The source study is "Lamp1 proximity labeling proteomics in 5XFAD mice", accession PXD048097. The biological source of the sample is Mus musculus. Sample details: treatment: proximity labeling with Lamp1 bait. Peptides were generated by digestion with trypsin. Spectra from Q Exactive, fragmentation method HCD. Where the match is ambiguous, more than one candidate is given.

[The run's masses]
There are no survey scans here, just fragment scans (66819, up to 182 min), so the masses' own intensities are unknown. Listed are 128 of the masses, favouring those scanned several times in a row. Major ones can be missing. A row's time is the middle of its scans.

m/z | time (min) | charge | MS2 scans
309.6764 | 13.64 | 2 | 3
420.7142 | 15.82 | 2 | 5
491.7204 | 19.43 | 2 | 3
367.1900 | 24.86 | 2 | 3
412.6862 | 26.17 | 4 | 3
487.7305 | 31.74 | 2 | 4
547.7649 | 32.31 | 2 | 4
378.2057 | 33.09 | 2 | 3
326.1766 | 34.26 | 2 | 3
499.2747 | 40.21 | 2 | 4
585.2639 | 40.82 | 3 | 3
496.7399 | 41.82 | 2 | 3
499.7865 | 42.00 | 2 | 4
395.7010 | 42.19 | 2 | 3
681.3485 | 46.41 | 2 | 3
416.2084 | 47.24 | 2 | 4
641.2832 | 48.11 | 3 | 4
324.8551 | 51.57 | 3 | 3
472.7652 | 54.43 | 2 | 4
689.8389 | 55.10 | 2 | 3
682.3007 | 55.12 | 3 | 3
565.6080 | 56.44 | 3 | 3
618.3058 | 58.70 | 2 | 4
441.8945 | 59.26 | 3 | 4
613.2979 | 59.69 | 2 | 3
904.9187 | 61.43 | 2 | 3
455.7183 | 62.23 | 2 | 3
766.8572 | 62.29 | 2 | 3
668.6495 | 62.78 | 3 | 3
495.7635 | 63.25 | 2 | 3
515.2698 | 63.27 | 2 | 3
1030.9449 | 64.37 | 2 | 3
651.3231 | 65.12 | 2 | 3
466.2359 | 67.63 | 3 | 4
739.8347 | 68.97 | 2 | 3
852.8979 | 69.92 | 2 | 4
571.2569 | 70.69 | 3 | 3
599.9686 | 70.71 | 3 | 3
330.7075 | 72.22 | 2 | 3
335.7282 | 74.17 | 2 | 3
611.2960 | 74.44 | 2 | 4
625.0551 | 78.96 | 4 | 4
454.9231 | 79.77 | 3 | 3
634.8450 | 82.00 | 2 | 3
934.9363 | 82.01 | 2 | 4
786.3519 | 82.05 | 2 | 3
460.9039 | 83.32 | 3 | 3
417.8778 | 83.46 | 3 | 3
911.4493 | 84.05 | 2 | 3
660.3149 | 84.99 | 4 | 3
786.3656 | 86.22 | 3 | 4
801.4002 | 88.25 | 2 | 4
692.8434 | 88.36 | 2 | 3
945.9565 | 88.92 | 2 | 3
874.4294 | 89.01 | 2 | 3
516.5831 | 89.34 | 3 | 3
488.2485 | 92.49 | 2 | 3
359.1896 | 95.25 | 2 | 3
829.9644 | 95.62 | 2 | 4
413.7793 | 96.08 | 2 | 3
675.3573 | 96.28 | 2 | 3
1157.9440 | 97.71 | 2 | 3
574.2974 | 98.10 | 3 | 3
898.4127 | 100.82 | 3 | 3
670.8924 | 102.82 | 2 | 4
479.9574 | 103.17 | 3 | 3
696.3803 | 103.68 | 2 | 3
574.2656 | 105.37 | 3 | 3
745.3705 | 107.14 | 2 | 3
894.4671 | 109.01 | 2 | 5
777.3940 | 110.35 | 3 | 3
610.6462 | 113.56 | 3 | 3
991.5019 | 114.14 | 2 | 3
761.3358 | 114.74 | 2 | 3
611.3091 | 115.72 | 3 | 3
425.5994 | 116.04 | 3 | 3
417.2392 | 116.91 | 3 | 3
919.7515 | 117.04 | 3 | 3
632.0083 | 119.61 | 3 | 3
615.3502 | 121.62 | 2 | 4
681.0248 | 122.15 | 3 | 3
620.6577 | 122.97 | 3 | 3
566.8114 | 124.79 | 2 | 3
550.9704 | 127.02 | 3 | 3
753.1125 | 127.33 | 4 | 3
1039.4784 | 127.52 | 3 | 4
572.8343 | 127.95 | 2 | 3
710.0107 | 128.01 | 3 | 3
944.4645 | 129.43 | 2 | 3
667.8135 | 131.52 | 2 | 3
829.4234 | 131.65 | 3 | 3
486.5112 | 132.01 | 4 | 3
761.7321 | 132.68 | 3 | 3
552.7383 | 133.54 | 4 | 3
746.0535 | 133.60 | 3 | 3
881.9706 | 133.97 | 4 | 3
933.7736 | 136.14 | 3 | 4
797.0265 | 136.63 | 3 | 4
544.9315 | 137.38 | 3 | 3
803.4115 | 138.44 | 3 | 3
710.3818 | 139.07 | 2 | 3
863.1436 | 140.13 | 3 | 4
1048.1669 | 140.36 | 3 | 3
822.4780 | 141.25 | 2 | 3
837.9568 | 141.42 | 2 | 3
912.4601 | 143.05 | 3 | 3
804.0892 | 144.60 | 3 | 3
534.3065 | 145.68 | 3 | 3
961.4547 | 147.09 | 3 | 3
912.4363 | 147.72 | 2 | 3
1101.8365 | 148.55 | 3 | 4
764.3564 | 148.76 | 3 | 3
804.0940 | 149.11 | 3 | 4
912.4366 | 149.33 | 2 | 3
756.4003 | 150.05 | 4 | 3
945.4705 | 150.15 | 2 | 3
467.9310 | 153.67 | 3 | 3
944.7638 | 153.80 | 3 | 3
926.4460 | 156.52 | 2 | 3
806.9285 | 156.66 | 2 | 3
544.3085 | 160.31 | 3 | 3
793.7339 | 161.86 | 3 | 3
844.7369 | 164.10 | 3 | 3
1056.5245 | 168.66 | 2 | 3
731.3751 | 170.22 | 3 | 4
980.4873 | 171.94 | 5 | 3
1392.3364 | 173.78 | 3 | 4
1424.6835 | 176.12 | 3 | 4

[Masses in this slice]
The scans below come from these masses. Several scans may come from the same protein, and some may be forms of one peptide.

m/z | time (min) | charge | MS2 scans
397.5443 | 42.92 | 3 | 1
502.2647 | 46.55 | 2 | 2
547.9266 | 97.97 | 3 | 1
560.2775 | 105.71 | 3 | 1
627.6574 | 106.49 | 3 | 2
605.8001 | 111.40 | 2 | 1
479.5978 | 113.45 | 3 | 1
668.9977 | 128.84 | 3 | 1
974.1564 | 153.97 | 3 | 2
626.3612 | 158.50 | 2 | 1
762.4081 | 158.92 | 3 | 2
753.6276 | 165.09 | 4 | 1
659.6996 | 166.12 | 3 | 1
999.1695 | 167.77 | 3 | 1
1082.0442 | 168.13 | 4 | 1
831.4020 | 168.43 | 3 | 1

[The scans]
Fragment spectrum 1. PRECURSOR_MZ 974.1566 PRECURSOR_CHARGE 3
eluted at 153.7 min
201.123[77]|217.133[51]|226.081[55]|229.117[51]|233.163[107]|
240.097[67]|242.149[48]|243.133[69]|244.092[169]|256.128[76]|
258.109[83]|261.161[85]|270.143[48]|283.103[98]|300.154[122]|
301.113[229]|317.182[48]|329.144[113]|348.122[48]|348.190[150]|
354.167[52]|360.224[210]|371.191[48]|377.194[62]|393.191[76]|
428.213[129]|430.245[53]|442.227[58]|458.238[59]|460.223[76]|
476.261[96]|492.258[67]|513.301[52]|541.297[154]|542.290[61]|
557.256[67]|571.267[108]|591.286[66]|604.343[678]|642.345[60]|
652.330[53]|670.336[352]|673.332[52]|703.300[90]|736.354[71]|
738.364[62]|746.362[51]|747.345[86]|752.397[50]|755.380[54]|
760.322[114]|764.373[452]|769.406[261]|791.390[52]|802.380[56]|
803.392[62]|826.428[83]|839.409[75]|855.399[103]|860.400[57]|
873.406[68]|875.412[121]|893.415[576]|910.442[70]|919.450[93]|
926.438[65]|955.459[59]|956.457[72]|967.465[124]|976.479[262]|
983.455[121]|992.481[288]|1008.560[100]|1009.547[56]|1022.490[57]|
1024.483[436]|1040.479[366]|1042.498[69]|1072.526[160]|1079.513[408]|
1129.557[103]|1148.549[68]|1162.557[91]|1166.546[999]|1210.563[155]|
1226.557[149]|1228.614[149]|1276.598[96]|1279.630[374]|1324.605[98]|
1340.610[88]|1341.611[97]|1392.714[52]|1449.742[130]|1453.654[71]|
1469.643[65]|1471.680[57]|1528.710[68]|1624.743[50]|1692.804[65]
Peak assignments: y_4 (360.22), y_6 (604.34), y_7 (764.37), y_8 (893.42), y_9 (992.48), y_10 (1079.51), y_11 (1166.55), y_12 (1279.63), y_13 (1392.71), y_14 (1449.74), y_16 (1692.80), b_3 (300.15), b_4 (428.21), b_5 (541.30), b_6 (670.34), b_7 (769.41), b_8 (826.43), b_10 (1072.53), b_11 (1129.56), b_12 (1228.61), b_15 (1528.71), y_7-NH3 (747.35), y_8-H2O (875.41), y_11-H2O (1148.55), b_6-H2O (652.33), b_9-H2O (955.46), a_5 (513.30), a_6 (642.35), internal-IS (201.12), internal-NE-H2O (226.08), internal-EV (229.12), internal-EQ-H2O (240.10), internal-QL (242.15), internal-LE (243.13), internal-NE (244.09), internal-EQ (258.11), internal-NEG-H2O (283.10), internal-NEG (301.11), internal-AEQ (329.14), internal-EQL (371.19), internal-AEQL (442.23), internal-PFGGV (458.24)
Proposed peptides:
  VAEQLEVGM(ox)VGVNEGLISSVEC(cam)PFGGVK	99%
From: Succinate-semialdehyde dehydrogenase, mitochondrial (Aldh5a1, Q8BWF0)
Another precursor seems to contribute: LFSM(ox)ENWGGATFDVAMR/2 at m/z 974.44, with b_2 (261.16), b_3 (348.19), y_3 (377.19), y_4 (476.26), y_5 (591.29), y_7 (839.41), y_8 (910.44), y_9 (967.47), y_10 (1024.48), y_11 (1210.56), y_12 (1324.61), y_13 (1453.65)

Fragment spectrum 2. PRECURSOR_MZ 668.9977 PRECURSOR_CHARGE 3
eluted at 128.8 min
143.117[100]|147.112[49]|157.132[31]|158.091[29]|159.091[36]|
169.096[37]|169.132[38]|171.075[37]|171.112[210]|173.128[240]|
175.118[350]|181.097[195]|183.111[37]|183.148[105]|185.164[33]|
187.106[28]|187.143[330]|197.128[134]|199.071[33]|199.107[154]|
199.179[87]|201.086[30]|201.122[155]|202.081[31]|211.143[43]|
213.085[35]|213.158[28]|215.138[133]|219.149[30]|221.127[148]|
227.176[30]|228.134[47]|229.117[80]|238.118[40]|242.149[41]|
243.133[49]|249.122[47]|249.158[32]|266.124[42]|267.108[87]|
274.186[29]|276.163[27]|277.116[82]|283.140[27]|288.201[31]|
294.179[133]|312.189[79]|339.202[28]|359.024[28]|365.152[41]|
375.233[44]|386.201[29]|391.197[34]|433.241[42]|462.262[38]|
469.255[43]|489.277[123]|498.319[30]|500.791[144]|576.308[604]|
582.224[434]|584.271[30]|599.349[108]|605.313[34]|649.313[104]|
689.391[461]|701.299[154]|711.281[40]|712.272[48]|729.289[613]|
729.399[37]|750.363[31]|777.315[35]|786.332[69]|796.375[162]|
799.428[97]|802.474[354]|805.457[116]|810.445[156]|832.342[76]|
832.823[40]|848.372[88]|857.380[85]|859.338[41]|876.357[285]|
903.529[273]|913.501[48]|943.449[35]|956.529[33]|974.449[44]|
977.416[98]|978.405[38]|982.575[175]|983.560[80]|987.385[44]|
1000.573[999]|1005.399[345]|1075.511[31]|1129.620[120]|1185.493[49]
Peak assignments: y_1 (175.12), y_2 (276.16), y_3 (375.23), y_4 (489.28), y_5 (576.31), y_6 (689.39), y_7 (802.47), y_8 (903.53), y_9 (1000.57), y_9++ (500.79), y_10 (1129.62), b_2 (267.11), b_6 (582.22), b_7 (729.29), b_7++ (365.15), b_8 (876.36), b_9 (1005.40), y_1-NH3 (158.09), y_9-H2O (982.58), y_9-NH3 (983.56), b_7-H2O (711.28), b_7-NH3 (712.27), b_8-NH3 (859.34), b_9-H2O (987.39), b_11-H2O (1185.49), a_7 (701.30), internal-PT-CO (171.11), internal-LS-CO (173.13), internal-PT-H2O (181.10), internal-LS-H2O (183.11), internal-TL-CO (187.14), internal-TL-H2O (197.13), internal-PT (199.11), internal-LL-CO (199.18), internal-LS (201.12), internal-SN (202.08), internal-TL (215.14), internal-LL (227.18), internal-FE-CO (249.12), internal-FE (277.12), internal-PTL-H2O (294.18), internal-PTL (312.19)
Proposed peptides:
  HQ(deam)SGGNFFEPTLLSNVTR	65%
  HQSGGN(deam)FFEPTLLSNVTR	30%
The fragments leave the site open.
From: Succinate-semialdehyde dehydrogenase, mitochondrial (Aldh5a1, Q8BWF0)

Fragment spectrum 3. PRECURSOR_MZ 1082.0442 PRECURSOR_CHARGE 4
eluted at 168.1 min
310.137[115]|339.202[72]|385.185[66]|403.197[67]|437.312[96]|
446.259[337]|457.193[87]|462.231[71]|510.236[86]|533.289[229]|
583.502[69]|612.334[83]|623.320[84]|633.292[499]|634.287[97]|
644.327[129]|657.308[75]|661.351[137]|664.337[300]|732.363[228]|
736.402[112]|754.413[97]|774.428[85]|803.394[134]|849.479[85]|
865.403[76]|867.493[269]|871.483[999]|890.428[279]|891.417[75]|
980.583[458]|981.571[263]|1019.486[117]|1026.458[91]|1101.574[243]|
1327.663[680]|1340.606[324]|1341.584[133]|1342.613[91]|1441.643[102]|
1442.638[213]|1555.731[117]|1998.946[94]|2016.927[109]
Peak assignments: y_4 (446.26), y_5 (533.29), y_6 (661.35), y_7 (774.43), y_8 (871.48), y_10 (1101.57), y_12 (1327.66), y_12++ (664.34), b_7 (754.41), b_8 (867.49), b_9 (980.58), y_6-NH3 (644.33), b_5-H2O (510.24), b_6-H2O (623.32), b_7-H2O (736.40), b_8-H2O (849.48), internal-LPQ (339.20), internal-PLIL (437.31), internal-PETE (457.19)
Proposed peptides:
  EGPFPLILLPQFGGYWIEGTN(deam)HEISSLPETEPLQSPTTK as its M+1 isotope	55%
  EGPFPLILLPQFGGYWIEGTNHEISSLPETEPLQSPTTK as its M+2 isotope	20%
  EGPFPLILLPQ(deam)FGGYWIEGTNHEISSLPETEPLQSPTTK as its M+1 isotope	15%
The extra dalton could be deamidation or an isotope peak.
From: Rap1 GTPase-activating protein 1 (Rap1gap, A2ALS5)

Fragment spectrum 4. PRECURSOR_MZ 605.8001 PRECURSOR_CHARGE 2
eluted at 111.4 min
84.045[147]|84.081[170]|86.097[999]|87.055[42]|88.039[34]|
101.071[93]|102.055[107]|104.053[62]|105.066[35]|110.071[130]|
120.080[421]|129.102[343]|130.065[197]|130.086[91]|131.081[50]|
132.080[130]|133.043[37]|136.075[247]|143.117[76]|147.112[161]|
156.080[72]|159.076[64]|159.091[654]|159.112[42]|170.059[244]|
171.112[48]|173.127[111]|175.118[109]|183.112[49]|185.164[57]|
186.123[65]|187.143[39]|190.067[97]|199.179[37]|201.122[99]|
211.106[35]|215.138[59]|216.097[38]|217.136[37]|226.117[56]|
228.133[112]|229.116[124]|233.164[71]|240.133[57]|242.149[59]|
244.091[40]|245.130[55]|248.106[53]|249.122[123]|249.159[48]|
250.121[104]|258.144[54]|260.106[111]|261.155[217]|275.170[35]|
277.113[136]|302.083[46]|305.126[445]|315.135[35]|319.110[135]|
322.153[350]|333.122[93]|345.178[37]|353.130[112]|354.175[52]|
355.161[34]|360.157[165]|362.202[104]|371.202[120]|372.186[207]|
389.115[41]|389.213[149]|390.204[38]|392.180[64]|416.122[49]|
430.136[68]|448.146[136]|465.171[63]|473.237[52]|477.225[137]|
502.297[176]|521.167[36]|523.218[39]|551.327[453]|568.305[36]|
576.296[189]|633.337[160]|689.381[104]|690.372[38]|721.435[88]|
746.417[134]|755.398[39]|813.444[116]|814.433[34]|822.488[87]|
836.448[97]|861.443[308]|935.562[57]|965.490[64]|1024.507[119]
Peak assignments: y_1 (147.11), y_2 (261.16), y_3 (389.21), y_4 (502.30), y_5 (633.34), y_6 (746.42), y_7 (861.44), y_8 (1024.51), b_3 (465.17), y_1-H2O (129.10), y_1-NH3 (130.09), y_3-H2O (371.20), y_3-NH3 (372.19), a_2 (322.15), internal-DLM (360.16), internal-YDL (392.18), internal-DLMI (473.24), internal-YDLM (523.22), immonium Q-NH3 (84.05), immonium K-NH3 (84.08), immonium L/I (86.10), immonium N (87.06), immonium D (88.04), immonium Q (101.07), immonium M (104.05), immonium Y (136.08), immonium W (159.09)
Proposed peptides:
  WYDLMIQNK	99%
From: Succinate-semialdehyde dehydrogenase, mitochondrial (Aldh5a1, Q8BWF0)

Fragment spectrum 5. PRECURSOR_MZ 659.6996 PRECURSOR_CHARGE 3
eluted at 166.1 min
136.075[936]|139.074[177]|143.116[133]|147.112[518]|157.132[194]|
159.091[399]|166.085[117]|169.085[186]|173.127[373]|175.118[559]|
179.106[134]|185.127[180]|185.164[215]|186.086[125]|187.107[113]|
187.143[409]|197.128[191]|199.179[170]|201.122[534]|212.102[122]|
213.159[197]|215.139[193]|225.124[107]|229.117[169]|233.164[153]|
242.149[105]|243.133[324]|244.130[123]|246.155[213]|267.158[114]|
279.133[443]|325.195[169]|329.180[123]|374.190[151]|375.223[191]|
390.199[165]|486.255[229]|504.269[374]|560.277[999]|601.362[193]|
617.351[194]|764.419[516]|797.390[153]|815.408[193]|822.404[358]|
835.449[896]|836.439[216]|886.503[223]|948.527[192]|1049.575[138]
Peak assignments: y_1 (147.11), y_3 (375.22), y_4 (504.27), y_5 (617.35), y_6 (764.42), y_7 (835.45), y_8 (948.53), y_9 (1049.58), b_4 (486.26), b_7 (815.41), y_2-H2O (244.13), b_7-H2O (797.39), internal-FLE (390.20)
Proposed peptides:
  EKDLETVLTLAFLEIDK	99%
From: Protein phosphatase Mn(2+)-dependent 1K (Ppm1k, Q8BXN7)

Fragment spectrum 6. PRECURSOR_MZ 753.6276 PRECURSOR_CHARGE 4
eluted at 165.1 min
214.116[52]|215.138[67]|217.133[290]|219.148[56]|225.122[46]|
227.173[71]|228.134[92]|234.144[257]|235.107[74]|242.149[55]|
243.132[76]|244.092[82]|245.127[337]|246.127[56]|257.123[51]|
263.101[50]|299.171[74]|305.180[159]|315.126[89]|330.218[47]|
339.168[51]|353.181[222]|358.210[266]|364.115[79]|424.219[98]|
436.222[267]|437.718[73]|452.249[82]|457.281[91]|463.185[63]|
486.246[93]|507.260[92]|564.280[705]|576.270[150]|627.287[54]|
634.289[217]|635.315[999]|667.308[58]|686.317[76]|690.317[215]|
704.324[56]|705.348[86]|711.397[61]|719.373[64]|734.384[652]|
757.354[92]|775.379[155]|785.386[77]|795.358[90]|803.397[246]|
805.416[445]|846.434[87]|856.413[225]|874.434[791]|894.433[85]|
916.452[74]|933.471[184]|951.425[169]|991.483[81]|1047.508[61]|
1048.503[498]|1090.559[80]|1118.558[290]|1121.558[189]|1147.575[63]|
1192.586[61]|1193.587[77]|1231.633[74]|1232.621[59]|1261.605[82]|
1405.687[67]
Peak assignments: y_2 (234.14), y_3 (305.18), y_4 (436.22), y_5 (507.26), y_6 (564.28), y_7 (635.32), y_8 (734.38), y_9 (805.42), y_10 (933.47), y_11 (1048.50), y_12 (1147.58), y_13 (1261.61), b_4 (463.19), b_5 (576.27), b_7 (690.32), b_8 (803.40), b_9 (874.43), b_11 (1118.56), b_12 (1231.63), y_5-H2O++ (245.13), y_10-NH3 (916.45), b_8-H2O (785.39), b_9-H2O (856.41), a_9 (846.43), a_11 (1090.56), internal-EL-CO (215.14), internal-EL-H2O (225.12), internal-LGG (228.13), internal-FD-CO (235.11), internal-GLA (242.15), internal-EL (243.13), internal-DQ (244.09), internal-FD (263.10), internal-QAV (299.17), internal-DQA (315.13), internal-PFI (358.21), internal-SM(ox)E (364.12), internal-PFIV (457.28), internal-PFIVFD (719.37)
Proposed peptides:
  VSM(ox)ELGGLAPFIVFDSANVDQAVAGAMASK	99%
From: Succinate-semialdehyde dehydrogenase, mitochondrial (Aldh5a1, Q8BWF0)

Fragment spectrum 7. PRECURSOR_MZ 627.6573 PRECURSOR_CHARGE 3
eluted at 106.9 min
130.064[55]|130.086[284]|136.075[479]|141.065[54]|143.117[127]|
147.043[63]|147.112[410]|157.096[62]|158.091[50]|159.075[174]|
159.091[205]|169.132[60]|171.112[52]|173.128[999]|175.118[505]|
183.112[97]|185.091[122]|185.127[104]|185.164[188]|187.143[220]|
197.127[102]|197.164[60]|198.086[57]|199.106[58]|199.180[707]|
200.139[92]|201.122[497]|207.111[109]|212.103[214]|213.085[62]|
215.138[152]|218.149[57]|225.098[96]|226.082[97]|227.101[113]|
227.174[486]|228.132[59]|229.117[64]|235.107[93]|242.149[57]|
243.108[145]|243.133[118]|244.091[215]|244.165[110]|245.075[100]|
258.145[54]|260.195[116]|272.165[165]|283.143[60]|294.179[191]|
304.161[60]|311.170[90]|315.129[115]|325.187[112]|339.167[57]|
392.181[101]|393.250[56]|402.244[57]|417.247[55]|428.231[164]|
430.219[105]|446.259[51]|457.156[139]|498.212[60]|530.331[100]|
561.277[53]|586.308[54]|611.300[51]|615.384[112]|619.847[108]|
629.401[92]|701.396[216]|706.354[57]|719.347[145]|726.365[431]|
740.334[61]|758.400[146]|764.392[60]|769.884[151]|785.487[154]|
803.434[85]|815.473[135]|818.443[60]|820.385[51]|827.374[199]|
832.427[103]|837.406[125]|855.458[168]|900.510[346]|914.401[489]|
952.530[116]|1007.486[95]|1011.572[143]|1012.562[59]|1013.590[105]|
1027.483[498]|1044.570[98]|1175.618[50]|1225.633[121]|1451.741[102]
Peak assignments: y_1 (147.11), y_2 (218.15), y_4 (446.26), y_7 (803.43), y_9 (1044.57), y_10 (1175.62), b_5 (706.35), b_6 (837.41), b_13++ (832.43), y_1-NH3 (130.09), y_2-H2O (200.14), y_2-NH3 (201.12), b_6-NH3 (820.39), immonium Y (136.08), immonium W (159.09)
Proposed peptides:
  KWYDLMIQNKDDLAK	90%
From: Succinate-semialdehyde dehydrogenase, mitochondrial (Aldh5a1, Q8BWF0)

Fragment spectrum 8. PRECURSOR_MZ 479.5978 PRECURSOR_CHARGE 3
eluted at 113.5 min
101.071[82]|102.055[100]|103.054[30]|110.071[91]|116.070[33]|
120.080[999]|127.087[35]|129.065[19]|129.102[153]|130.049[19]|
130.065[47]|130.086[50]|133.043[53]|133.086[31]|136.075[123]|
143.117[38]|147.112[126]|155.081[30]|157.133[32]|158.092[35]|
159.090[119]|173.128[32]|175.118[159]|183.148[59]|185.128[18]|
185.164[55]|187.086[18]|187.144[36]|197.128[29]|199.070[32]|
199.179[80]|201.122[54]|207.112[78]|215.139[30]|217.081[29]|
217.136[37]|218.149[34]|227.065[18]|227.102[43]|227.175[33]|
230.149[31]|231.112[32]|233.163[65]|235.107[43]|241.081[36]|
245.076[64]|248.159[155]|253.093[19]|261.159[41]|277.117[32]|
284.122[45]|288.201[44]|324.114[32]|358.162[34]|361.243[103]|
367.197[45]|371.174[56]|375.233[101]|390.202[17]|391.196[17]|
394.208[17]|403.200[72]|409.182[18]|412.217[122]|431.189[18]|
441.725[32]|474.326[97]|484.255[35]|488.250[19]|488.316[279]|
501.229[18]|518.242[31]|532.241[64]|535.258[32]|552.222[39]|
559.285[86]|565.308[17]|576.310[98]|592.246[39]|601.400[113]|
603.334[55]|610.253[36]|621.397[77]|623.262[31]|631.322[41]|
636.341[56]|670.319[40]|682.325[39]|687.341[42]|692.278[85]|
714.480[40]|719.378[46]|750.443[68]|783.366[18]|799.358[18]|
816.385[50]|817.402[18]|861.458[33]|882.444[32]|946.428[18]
Peak assignments: y_1 (147.11), y_2 (248.16), y_3 (361.24), y_4 (474.33), y_5 (621.40), y_6 (750.44), b_4 (412.22), b_5 (559.29), b_6 (687.34), b_7 (816.39), y_1-H2O (129.10), y_1-NH3 (130.09), y_2-H2O (230.15), y_2-NH3++ (116.07), b_3-H2O++ (133.09), b_4-H2O (394.21), b_6-NH3 (670.32), b_7-NH3 (799.36), b_8-NH3 (946.43), internal-GPE (284.12), internal-EFL (390.20), internal-GPEF (431.19), immonium Q (101.07), immonium E (102.06), immonium F (120.08)
Proposed peptides:
  KGPEFQEFLLTK	99%
From: Rap1 GTPase-activating protein 1 (Rap1gap, A2ALS5)

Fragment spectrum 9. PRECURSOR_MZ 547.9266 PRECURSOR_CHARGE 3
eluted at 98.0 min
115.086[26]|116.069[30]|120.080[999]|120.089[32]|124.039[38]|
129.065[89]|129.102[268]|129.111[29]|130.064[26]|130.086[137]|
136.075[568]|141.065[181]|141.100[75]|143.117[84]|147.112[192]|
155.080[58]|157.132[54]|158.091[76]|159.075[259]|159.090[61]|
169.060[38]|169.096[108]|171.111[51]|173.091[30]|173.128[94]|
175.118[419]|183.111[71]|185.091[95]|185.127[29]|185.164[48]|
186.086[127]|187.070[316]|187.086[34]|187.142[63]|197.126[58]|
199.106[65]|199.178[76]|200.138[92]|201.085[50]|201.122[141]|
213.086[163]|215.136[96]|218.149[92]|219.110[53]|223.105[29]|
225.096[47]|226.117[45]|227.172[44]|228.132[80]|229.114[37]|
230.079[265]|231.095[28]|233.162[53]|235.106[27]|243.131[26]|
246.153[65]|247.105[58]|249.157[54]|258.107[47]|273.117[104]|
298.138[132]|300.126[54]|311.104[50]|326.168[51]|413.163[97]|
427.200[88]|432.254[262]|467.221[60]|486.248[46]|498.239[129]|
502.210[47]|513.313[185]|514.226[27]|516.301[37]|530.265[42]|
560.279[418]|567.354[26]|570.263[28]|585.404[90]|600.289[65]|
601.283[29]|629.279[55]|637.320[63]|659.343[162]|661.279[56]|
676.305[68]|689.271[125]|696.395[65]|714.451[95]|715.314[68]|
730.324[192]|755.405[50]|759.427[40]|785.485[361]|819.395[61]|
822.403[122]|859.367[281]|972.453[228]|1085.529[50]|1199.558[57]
Peak assignments: y_1 (175.12), y_3 (427.20), y_4 (498.24), y_5 (629.28), y_6 (730.32), y_7 (859.37), y_8 (972.45), y_9 (1085.53), y_10++ (600.29), b_2 (187.07), b_3 (258.11), y_1-NH3 (158.09), y_2-NH3 (273.12), b_2-H2O (169.06), a_2 (159.08), internal-GQN (300.13)
Proposed peptides:
  GEAGQNLLETMAHDR	99%
From: E3 SUMO-protein ligase RanBP2 (Ranbp2, Q9ERU9)

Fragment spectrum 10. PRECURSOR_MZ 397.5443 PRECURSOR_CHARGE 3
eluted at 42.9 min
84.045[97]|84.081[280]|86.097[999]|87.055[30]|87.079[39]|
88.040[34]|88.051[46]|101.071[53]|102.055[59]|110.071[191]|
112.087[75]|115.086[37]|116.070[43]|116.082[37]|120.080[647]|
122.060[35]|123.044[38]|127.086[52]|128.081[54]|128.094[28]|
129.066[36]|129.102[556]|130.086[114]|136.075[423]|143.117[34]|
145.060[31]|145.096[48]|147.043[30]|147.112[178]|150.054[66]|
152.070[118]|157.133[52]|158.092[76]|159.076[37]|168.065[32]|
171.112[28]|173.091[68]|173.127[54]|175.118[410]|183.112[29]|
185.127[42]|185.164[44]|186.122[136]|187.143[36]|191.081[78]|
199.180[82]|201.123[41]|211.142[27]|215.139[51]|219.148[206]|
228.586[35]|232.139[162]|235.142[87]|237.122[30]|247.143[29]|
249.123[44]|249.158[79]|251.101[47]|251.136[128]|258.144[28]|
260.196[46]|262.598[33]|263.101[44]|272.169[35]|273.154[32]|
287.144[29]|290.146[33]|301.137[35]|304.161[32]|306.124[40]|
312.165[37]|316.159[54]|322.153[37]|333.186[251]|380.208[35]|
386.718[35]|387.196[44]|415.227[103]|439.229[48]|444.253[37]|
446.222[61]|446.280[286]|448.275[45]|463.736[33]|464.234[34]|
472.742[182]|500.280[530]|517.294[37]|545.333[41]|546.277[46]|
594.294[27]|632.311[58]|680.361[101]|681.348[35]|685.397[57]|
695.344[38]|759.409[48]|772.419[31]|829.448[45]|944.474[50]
Peak assignments: y_1 (175.12), y_2 (304.16), b_2 (185.13), b_5 (500.28), b_7 (759.41), b_7++ (380.21), y_1-NH3 (158.09), a_2 (157.13), immonium E-H2O (84.05), immonium K-NH3 (84.08), immonium L/I (86.10), immonium Q (101.07), immonium E (102.06), immonium R-NH3 (112.09)
Proposed peptides:
  AIVSEKMQER	45%
  something else	55%
From: Ladinin-1 (Lad1, P57016), if the peptide is right

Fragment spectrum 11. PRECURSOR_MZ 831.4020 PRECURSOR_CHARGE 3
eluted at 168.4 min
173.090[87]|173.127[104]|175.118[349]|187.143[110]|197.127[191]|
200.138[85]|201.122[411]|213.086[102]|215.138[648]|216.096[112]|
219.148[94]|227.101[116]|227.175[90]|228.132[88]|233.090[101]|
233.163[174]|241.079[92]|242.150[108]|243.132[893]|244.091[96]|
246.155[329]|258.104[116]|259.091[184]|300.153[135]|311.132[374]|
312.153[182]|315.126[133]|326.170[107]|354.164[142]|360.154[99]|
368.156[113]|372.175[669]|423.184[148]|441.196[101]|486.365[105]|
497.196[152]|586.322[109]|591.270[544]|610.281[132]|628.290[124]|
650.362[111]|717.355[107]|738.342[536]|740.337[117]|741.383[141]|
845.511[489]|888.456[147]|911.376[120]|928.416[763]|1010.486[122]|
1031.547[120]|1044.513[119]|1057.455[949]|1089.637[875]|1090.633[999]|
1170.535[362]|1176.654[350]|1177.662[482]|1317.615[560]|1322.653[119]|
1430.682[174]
Peak assignments: y_1 (175.12), y_2 (246.16), y_5 (591.27), y_6 (738.34), y_7 (928.42), y_8 (1057.46), y_9 (1170.54), y_10 (1317.62), y_11 (1430.68), b_6 (628.29), b_7 (741.38), b_12 (1322.65), y_7-NH3 (911.38), b_3-H2O (311.13), b_4-H2O (368.16), b_5-H2O (497.20), b_6-H2O (610.28), a_2 (173.09), internal-GEI (300.15), internal-QGE (315.13)
Proposed peptides:
  EAQGEILYSALFLEW(kyn)FSEEAR	90%
From: Succinate-semialdehyde dehydrogenase, mitochondrial (Aldh5a1, Q8BWF0)

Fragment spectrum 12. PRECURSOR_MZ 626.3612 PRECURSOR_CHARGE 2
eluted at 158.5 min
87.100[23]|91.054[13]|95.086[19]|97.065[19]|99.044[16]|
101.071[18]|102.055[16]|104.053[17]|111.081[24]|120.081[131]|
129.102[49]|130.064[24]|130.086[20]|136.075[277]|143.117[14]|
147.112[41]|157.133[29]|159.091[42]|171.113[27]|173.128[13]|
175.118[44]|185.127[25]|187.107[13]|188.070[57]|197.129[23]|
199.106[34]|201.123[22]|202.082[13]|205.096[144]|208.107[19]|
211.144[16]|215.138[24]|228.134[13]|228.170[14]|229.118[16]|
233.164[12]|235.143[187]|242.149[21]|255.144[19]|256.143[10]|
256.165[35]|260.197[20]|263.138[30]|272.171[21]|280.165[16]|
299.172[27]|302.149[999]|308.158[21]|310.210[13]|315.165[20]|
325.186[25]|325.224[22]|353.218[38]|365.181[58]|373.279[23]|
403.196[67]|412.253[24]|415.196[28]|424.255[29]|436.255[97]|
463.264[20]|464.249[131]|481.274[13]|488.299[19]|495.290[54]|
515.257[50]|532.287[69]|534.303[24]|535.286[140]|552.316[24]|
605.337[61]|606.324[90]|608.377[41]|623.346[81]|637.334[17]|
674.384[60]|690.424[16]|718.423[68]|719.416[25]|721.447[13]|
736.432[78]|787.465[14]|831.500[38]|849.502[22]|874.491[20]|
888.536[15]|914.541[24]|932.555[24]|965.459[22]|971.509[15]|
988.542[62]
Peak assignments: y_1 (205.10), y_2 (302.15), y_3 (403.20), b_3 (325.19), b_5 (481.27), b_6 (552.32), b_7 (623.35), b_8 (736.43), b_2-H2O (208.11), b_3-NH3 (308.16), b_4-NH3 (365.18), b_5-H2O (463.26), b_5-NH3 (464.25), b_6-H2O (534.30), b_6-NH3 (535.29), b_7-H2O (605.34), b_7-NH3 (606.32), b_8-H2O (718.42), b_9-H2O (831.50), b_10-H2O (932.56), a_1 (101.07), internal-VA-CO (143.12), internal-AI-CO (157.13), internal-VA (171.11), internal-AI (185.13), internal-PV (197.13), internal-TP (199.11), internal-IT (215.14), internal-GVA (228.13), internal-VAA (242.15), internal-VGV (256.17), internal-GVAA (299.17), internal-PVGV (353.22), internal-PVGVA (424.26), internal-PVGVAA (495.29), immonium W (159.09)
Proposed peptides:
  QPVGVAAIITPW	99%
From: Succinate-semialdehyde dehydrogenase, mitochondrial (Aldh5a1, Q8BWF0)

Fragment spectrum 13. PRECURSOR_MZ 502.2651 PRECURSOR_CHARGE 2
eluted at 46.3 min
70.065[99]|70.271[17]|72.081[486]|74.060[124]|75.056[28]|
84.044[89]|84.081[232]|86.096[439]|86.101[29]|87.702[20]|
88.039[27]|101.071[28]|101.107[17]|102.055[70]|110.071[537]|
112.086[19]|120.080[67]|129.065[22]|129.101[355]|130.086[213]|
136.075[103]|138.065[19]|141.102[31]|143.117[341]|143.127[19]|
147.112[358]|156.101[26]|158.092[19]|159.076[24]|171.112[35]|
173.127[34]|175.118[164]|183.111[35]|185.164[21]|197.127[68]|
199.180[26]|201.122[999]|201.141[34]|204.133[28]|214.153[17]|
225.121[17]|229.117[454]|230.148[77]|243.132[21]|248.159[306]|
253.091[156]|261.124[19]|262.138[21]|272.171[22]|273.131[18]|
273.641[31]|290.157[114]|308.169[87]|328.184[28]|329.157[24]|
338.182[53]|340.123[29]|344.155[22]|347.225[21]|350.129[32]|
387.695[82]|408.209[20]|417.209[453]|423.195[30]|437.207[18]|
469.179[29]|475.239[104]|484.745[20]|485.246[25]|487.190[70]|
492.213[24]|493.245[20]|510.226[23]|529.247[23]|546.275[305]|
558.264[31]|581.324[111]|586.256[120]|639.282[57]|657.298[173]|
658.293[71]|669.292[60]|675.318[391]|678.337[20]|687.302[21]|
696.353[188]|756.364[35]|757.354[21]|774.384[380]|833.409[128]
Peak assignments: y_1 (147.11), y_2 (248.16), y_3 (347.23), y_5 (581.32), y_6 (696.35), y_7 (833.41), y_7++ (417.21), b_2 (171.11), b_3 (308.17), b_4 (423.20), b_5 (510.23), b_6 (657.30), b_7 (756.36), y_1-H2O (129.10), y_1-NH3 (130.09), y_2-H2O (230.15), y_6-H2O (678.34), y_7-H2O++ (408.21), b_3-H2O (290.16), b_5-H2O (492.21), b_6-H2O (639.28), a_2 (143.12), internal-VT-CO (173.13), internal-VT-H2O (183.11), internal-VT (201.12), internal-HD (253.09), internal-HDS (340.12), internal-DSF (350.13), internal-HDSF (487.19), immonium V (72.08), immonium T (74.06), immonium K-NH3 (84.08), immonium L/I (86.10), immonium D (88.04), immonium K (101.11), immonium H (110.07), immonium F (120.08)
Proposed peptides:
  GIHDSFVTK	99%
From: Succinate-semialdehyde dehydrogenase, mitochondrial (Aldh5a1, Q8BWF0)

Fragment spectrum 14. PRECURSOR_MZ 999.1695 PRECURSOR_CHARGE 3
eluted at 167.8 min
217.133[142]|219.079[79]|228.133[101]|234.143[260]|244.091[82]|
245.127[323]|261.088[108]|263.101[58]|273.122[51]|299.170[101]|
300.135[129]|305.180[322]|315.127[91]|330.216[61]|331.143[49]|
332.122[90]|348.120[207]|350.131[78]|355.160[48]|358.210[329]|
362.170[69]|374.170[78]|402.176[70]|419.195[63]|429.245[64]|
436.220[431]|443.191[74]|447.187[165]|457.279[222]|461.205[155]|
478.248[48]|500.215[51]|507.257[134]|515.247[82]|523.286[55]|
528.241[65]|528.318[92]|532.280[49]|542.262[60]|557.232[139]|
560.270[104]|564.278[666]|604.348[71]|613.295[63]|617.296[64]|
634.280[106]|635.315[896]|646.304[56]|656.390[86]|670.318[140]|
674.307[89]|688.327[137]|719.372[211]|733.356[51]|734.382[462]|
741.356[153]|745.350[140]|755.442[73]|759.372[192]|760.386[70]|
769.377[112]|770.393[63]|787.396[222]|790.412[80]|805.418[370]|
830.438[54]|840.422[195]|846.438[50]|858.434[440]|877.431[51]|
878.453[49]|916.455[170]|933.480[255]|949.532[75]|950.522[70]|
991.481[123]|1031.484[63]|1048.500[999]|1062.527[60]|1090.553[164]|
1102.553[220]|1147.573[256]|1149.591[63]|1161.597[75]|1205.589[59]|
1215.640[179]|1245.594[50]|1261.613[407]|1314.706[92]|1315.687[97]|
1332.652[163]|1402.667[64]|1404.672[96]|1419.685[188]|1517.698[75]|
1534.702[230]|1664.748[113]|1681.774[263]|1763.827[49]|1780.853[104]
Against scan 6, the neutral mass is about 15.99 Da lighter. Recurring here: that scan's y_6, y_7, y_8, y_9, y_10, y_11, y_12 and y_13. Shifted by that mass: scan 6's b_4 to 447.19, b_5 to 560.27, b_7 to 674.31, b_8 to 787.40, b_9 to 858.43.
Peak assignments: y_2 (234.14), y_3 (305.18), y_4 (436.22), y_5 (507.26), y_6 (564.28), y_7 (635.32), y_8 (734.38), y_9 (805.42), y_10 (933.48), y_11 (1048.50), y_12 (1147.57), y_13 (1261.61), y_14 (1332.65), y_15 (1419.69), y_16 (1534.70), y_17 (1681.77), y_18 (1780.85), y_23++ (1161.60), b_4 (447.19), b_5 (560.27), b_6 (617.30), b_7 (674.31), b_8 (787.40), b_9 (858.43), b_11 (1102.55), b_12 (1215.64), b_13 (1314.71), y_4-NH3 (419.20), y_5-H2O++ (245.13), y_10-NH3 (916.46), y_11-NH3 (1031.48), y_15-NH3 (1402.67), y_17-NH3 (1664.75), y_18-NH3 (1763.83), b_3-H2O (300.14), b_5-H2O (542.26), b_9-H2O (840.42), a_5 (532.28), a_9 (830.44), internal-SM (219.08), internal-LGG (228.13), internal-DQ (244.09), internal-ME (261.09), internal-FD (263.10), internal-QAV (299.17), internal-DQA (315.13), internal-AGAM (331.14), internal-FDS-H2O (332.12), internal-SME (348.12), internal-FDS (350.13), internal-PFI (358.21), internal-VFD (362.17), internal-MEL (374.17), internal-LAPF (429.25), internal-PFIV (457.28), internal-SMEL (461.21), internal-PFIVF (604.35), internal-PFIVFD (719.37)
Proposed peptides:
  VSMELGGLAPFIVFDSANVDQAVAGAMASK	99%
From: Succinate-semialdehyde dehydrogenase, mitochondrial (Aldh5a1, Q8BWF0)

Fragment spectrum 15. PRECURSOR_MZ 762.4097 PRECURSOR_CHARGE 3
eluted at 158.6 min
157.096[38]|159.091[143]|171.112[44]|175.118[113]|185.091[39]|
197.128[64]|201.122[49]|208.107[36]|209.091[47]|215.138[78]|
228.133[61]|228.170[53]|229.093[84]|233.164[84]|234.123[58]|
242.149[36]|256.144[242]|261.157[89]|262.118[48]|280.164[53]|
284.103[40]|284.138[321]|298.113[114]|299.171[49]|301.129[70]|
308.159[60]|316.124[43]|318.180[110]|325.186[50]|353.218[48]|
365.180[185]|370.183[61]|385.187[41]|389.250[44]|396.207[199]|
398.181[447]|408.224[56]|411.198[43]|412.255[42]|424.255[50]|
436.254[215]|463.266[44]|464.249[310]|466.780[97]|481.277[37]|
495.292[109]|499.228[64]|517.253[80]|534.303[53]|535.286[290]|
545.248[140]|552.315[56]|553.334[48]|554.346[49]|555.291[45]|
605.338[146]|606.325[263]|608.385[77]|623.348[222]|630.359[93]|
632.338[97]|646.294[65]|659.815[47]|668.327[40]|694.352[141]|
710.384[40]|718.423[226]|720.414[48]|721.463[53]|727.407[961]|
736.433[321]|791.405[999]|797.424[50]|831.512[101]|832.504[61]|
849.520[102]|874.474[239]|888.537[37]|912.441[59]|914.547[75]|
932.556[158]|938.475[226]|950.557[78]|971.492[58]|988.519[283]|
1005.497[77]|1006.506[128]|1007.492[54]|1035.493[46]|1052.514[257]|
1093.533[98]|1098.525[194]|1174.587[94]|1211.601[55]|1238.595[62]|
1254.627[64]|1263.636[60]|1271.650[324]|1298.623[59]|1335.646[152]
Against scan 12, the neutral mass is about 1033.50 Da heavier. The peaks in common include that scan's b_3, b_5, b_6, b_7 and b_8. Shifted by that mass: scan 12's y_1 to 1238.60 (y_10 here), y_2 to 1335.65 (y_11 here).
Peak assignments: y_1 (175.12), y_3 (389.25), y_6 (694.35), y_7 (791.41), y_7++ (396.21), y_8 (938.48), y_9 (1052.51), y_10 (1238.60), y_11 (1335.65), y_11++ (668.33), b_3 (325.19), b_5 (481.28), b_6 (552.32), b_7 (623.35), b_8 (736.43), b_9 (849.52), b_10 (950.56), y_6-CH4SO (630.36), y_7-CH4SO (727.41), y_8-CH4SO (874.47), y_9-CH4SO (988.52), y_9-NH3 (1035.49), y_11-CH4SO (1271.65), y_11-NH3++ (659.82), b_2-H2O (208.11), b_2-NH3 (209.09), b_3-NH3 (308.16), b_4-NH3 (365.18), b_5-H2O (463.27), b_5-NH3 (464.25), b_6-H2O (534.30), b_6-NH3 (535.29), b_7-H2O (605.34), b_7-NH3 (606.33), b_8-H2O (718.42), b_9-H2O (831.51), b_10-H2O (932.56), internal-VG (157.10), internal-VA (171.11), internal-PS (185.09), internal-PV (197.13), internal-IT (215.14), internal-GVA (228.13), internal-NF-CO (234.12), internal-VAA (242.15), internal-PW-CO (256.14), internal-NF (262.12), internal-PW (284.14), internal-GVAA (299.17), internal-WN (301.13), internal-PVGV (353.22), internal-TPW (385.19), internal-PWN (398.18), internal-PVGVA (424.26), internal-PVGVAA (495.29), internal-TPWN (499.23), internal-PWNF (545.25), immonium W (159.09)
Proposed peptides:
  QPVGVAAIITPWNFPSAM(ox)ITR	99%
From: Succinate-semialdehyde dehydrogenase, mitochondrial (Aldh5a1, Q8BWF0)

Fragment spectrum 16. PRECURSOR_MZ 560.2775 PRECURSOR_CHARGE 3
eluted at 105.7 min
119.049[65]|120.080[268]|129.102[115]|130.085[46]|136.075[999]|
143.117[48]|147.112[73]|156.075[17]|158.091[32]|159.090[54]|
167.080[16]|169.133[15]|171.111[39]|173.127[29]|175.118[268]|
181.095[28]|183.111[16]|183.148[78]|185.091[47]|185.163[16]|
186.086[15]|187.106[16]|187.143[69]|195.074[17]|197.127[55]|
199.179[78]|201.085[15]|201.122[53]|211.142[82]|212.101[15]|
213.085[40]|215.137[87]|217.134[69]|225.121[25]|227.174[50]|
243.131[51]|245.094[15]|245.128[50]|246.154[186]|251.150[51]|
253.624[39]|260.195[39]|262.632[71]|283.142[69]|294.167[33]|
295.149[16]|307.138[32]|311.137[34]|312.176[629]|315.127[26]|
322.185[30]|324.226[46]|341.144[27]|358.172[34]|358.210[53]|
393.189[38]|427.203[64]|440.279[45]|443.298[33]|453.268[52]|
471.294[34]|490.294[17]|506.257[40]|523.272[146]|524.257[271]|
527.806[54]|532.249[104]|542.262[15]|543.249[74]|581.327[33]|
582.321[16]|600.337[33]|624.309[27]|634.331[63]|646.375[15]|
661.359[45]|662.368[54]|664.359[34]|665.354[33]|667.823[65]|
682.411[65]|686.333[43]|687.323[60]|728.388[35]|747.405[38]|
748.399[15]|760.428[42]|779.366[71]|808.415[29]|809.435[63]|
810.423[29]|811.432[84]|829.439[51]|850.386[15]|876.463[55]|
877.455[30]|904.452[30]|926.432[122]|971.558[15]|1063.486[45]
Peak assignments: y_1 (175.12), y_2 (246.15), y_12++ (624.31), y_13++ (667.82), y_1-NH3 (158.09), y_3-NH3 (358.17)
Proposed peptides:
  GSLSSLEQGSVTGTEAR	65%
  ETISALHFC(cam)ETLTR as its M+1 isotope	20%
  something else	15%
More than one peptide fits the precursor and some of the fragments.
From: ATP-binding cassette sub-family G member 5 (Abcg5, Q99PE8), if the peptide is right

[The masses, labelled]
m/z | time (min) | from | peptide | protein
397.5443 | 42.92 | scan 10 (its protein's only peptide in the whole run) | AIVSEKMQER (only a guess) | Lad1, if the peptide is right (rests on one peptide)
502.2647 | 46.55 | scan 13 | GIHDSFVTK | Aldh5a1
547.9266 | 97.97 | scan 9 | GEAGQNLLETMAHDR | Ranbp2
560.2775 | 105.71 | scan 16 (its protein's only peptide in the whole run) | GSLSSLEQGSVTGTEAR (uncertain) | Abcg5, if the peptide is right (rests on one peptide)
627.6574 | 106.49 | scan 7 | KWYDLMIQNKDDLAK | Aldh5a1
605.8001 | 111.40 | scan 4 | WYDLMIQNK | Aldh5a1
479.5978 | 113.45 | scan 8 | KGPEFQEFLLTK | Rap1gap
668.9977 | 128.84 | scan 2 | HQ(deam)SGGNFFEPTLLSNVTR (site uncertain) | Aldh5a1
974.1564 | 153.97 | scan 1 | VAEQLEVGM(ox)VGVNEGLISSVEC(cam)PFGGVK | Aldh5a1
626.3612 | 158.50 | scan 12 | QPVGVAAIITPW | Aldh5a1
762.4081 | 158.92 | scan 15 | QPVGVAAIITPWNFPSAM(ox)ITR | Aldh5a1
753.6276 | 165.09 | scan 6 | VSM(ox)ELGGLAPFIVFDSANVDQAVAGAMASK | Aldh5a1
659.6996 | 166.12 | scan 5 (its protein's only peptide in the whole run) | EKDLETVLTLAFLEIDK | Ppm1k (rests on one peptide)
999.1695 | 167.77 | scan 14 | VSMELGGLAPFIVFDSANVDQAVAGAMASK | Aldh5a1
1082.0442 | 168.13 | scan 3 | EGPFPLILLPQFGGYWIEGTN(deam)HEISSLPETEPLQSPTTK as its M+1 isotope (uncertain) | Rap1gap
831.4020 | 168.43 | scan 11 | EAQGEILYSALFLEW(kyn)FSEEAR | Aldh5a1

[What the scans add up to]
- Scans 1, 2, 4, 6, 7, 11, 12, 13, 14 and 15: 9 peptides of Succinate-semialdehyde dehydrogenase, mitochondrial (Aldh5a1, Q8BWF0). These scans cover residues 114-128, 140-160, 181-201, 291-320, 339-347, 401-418 and 469-496 of its 523 residues.
- Scans 3 and 8: 2 peptides of Rap1 GTPase-activating protein 1 (Rap1gap, A2ALS5). These scans cover residues 40-78 and 357-368 of its 663 residues.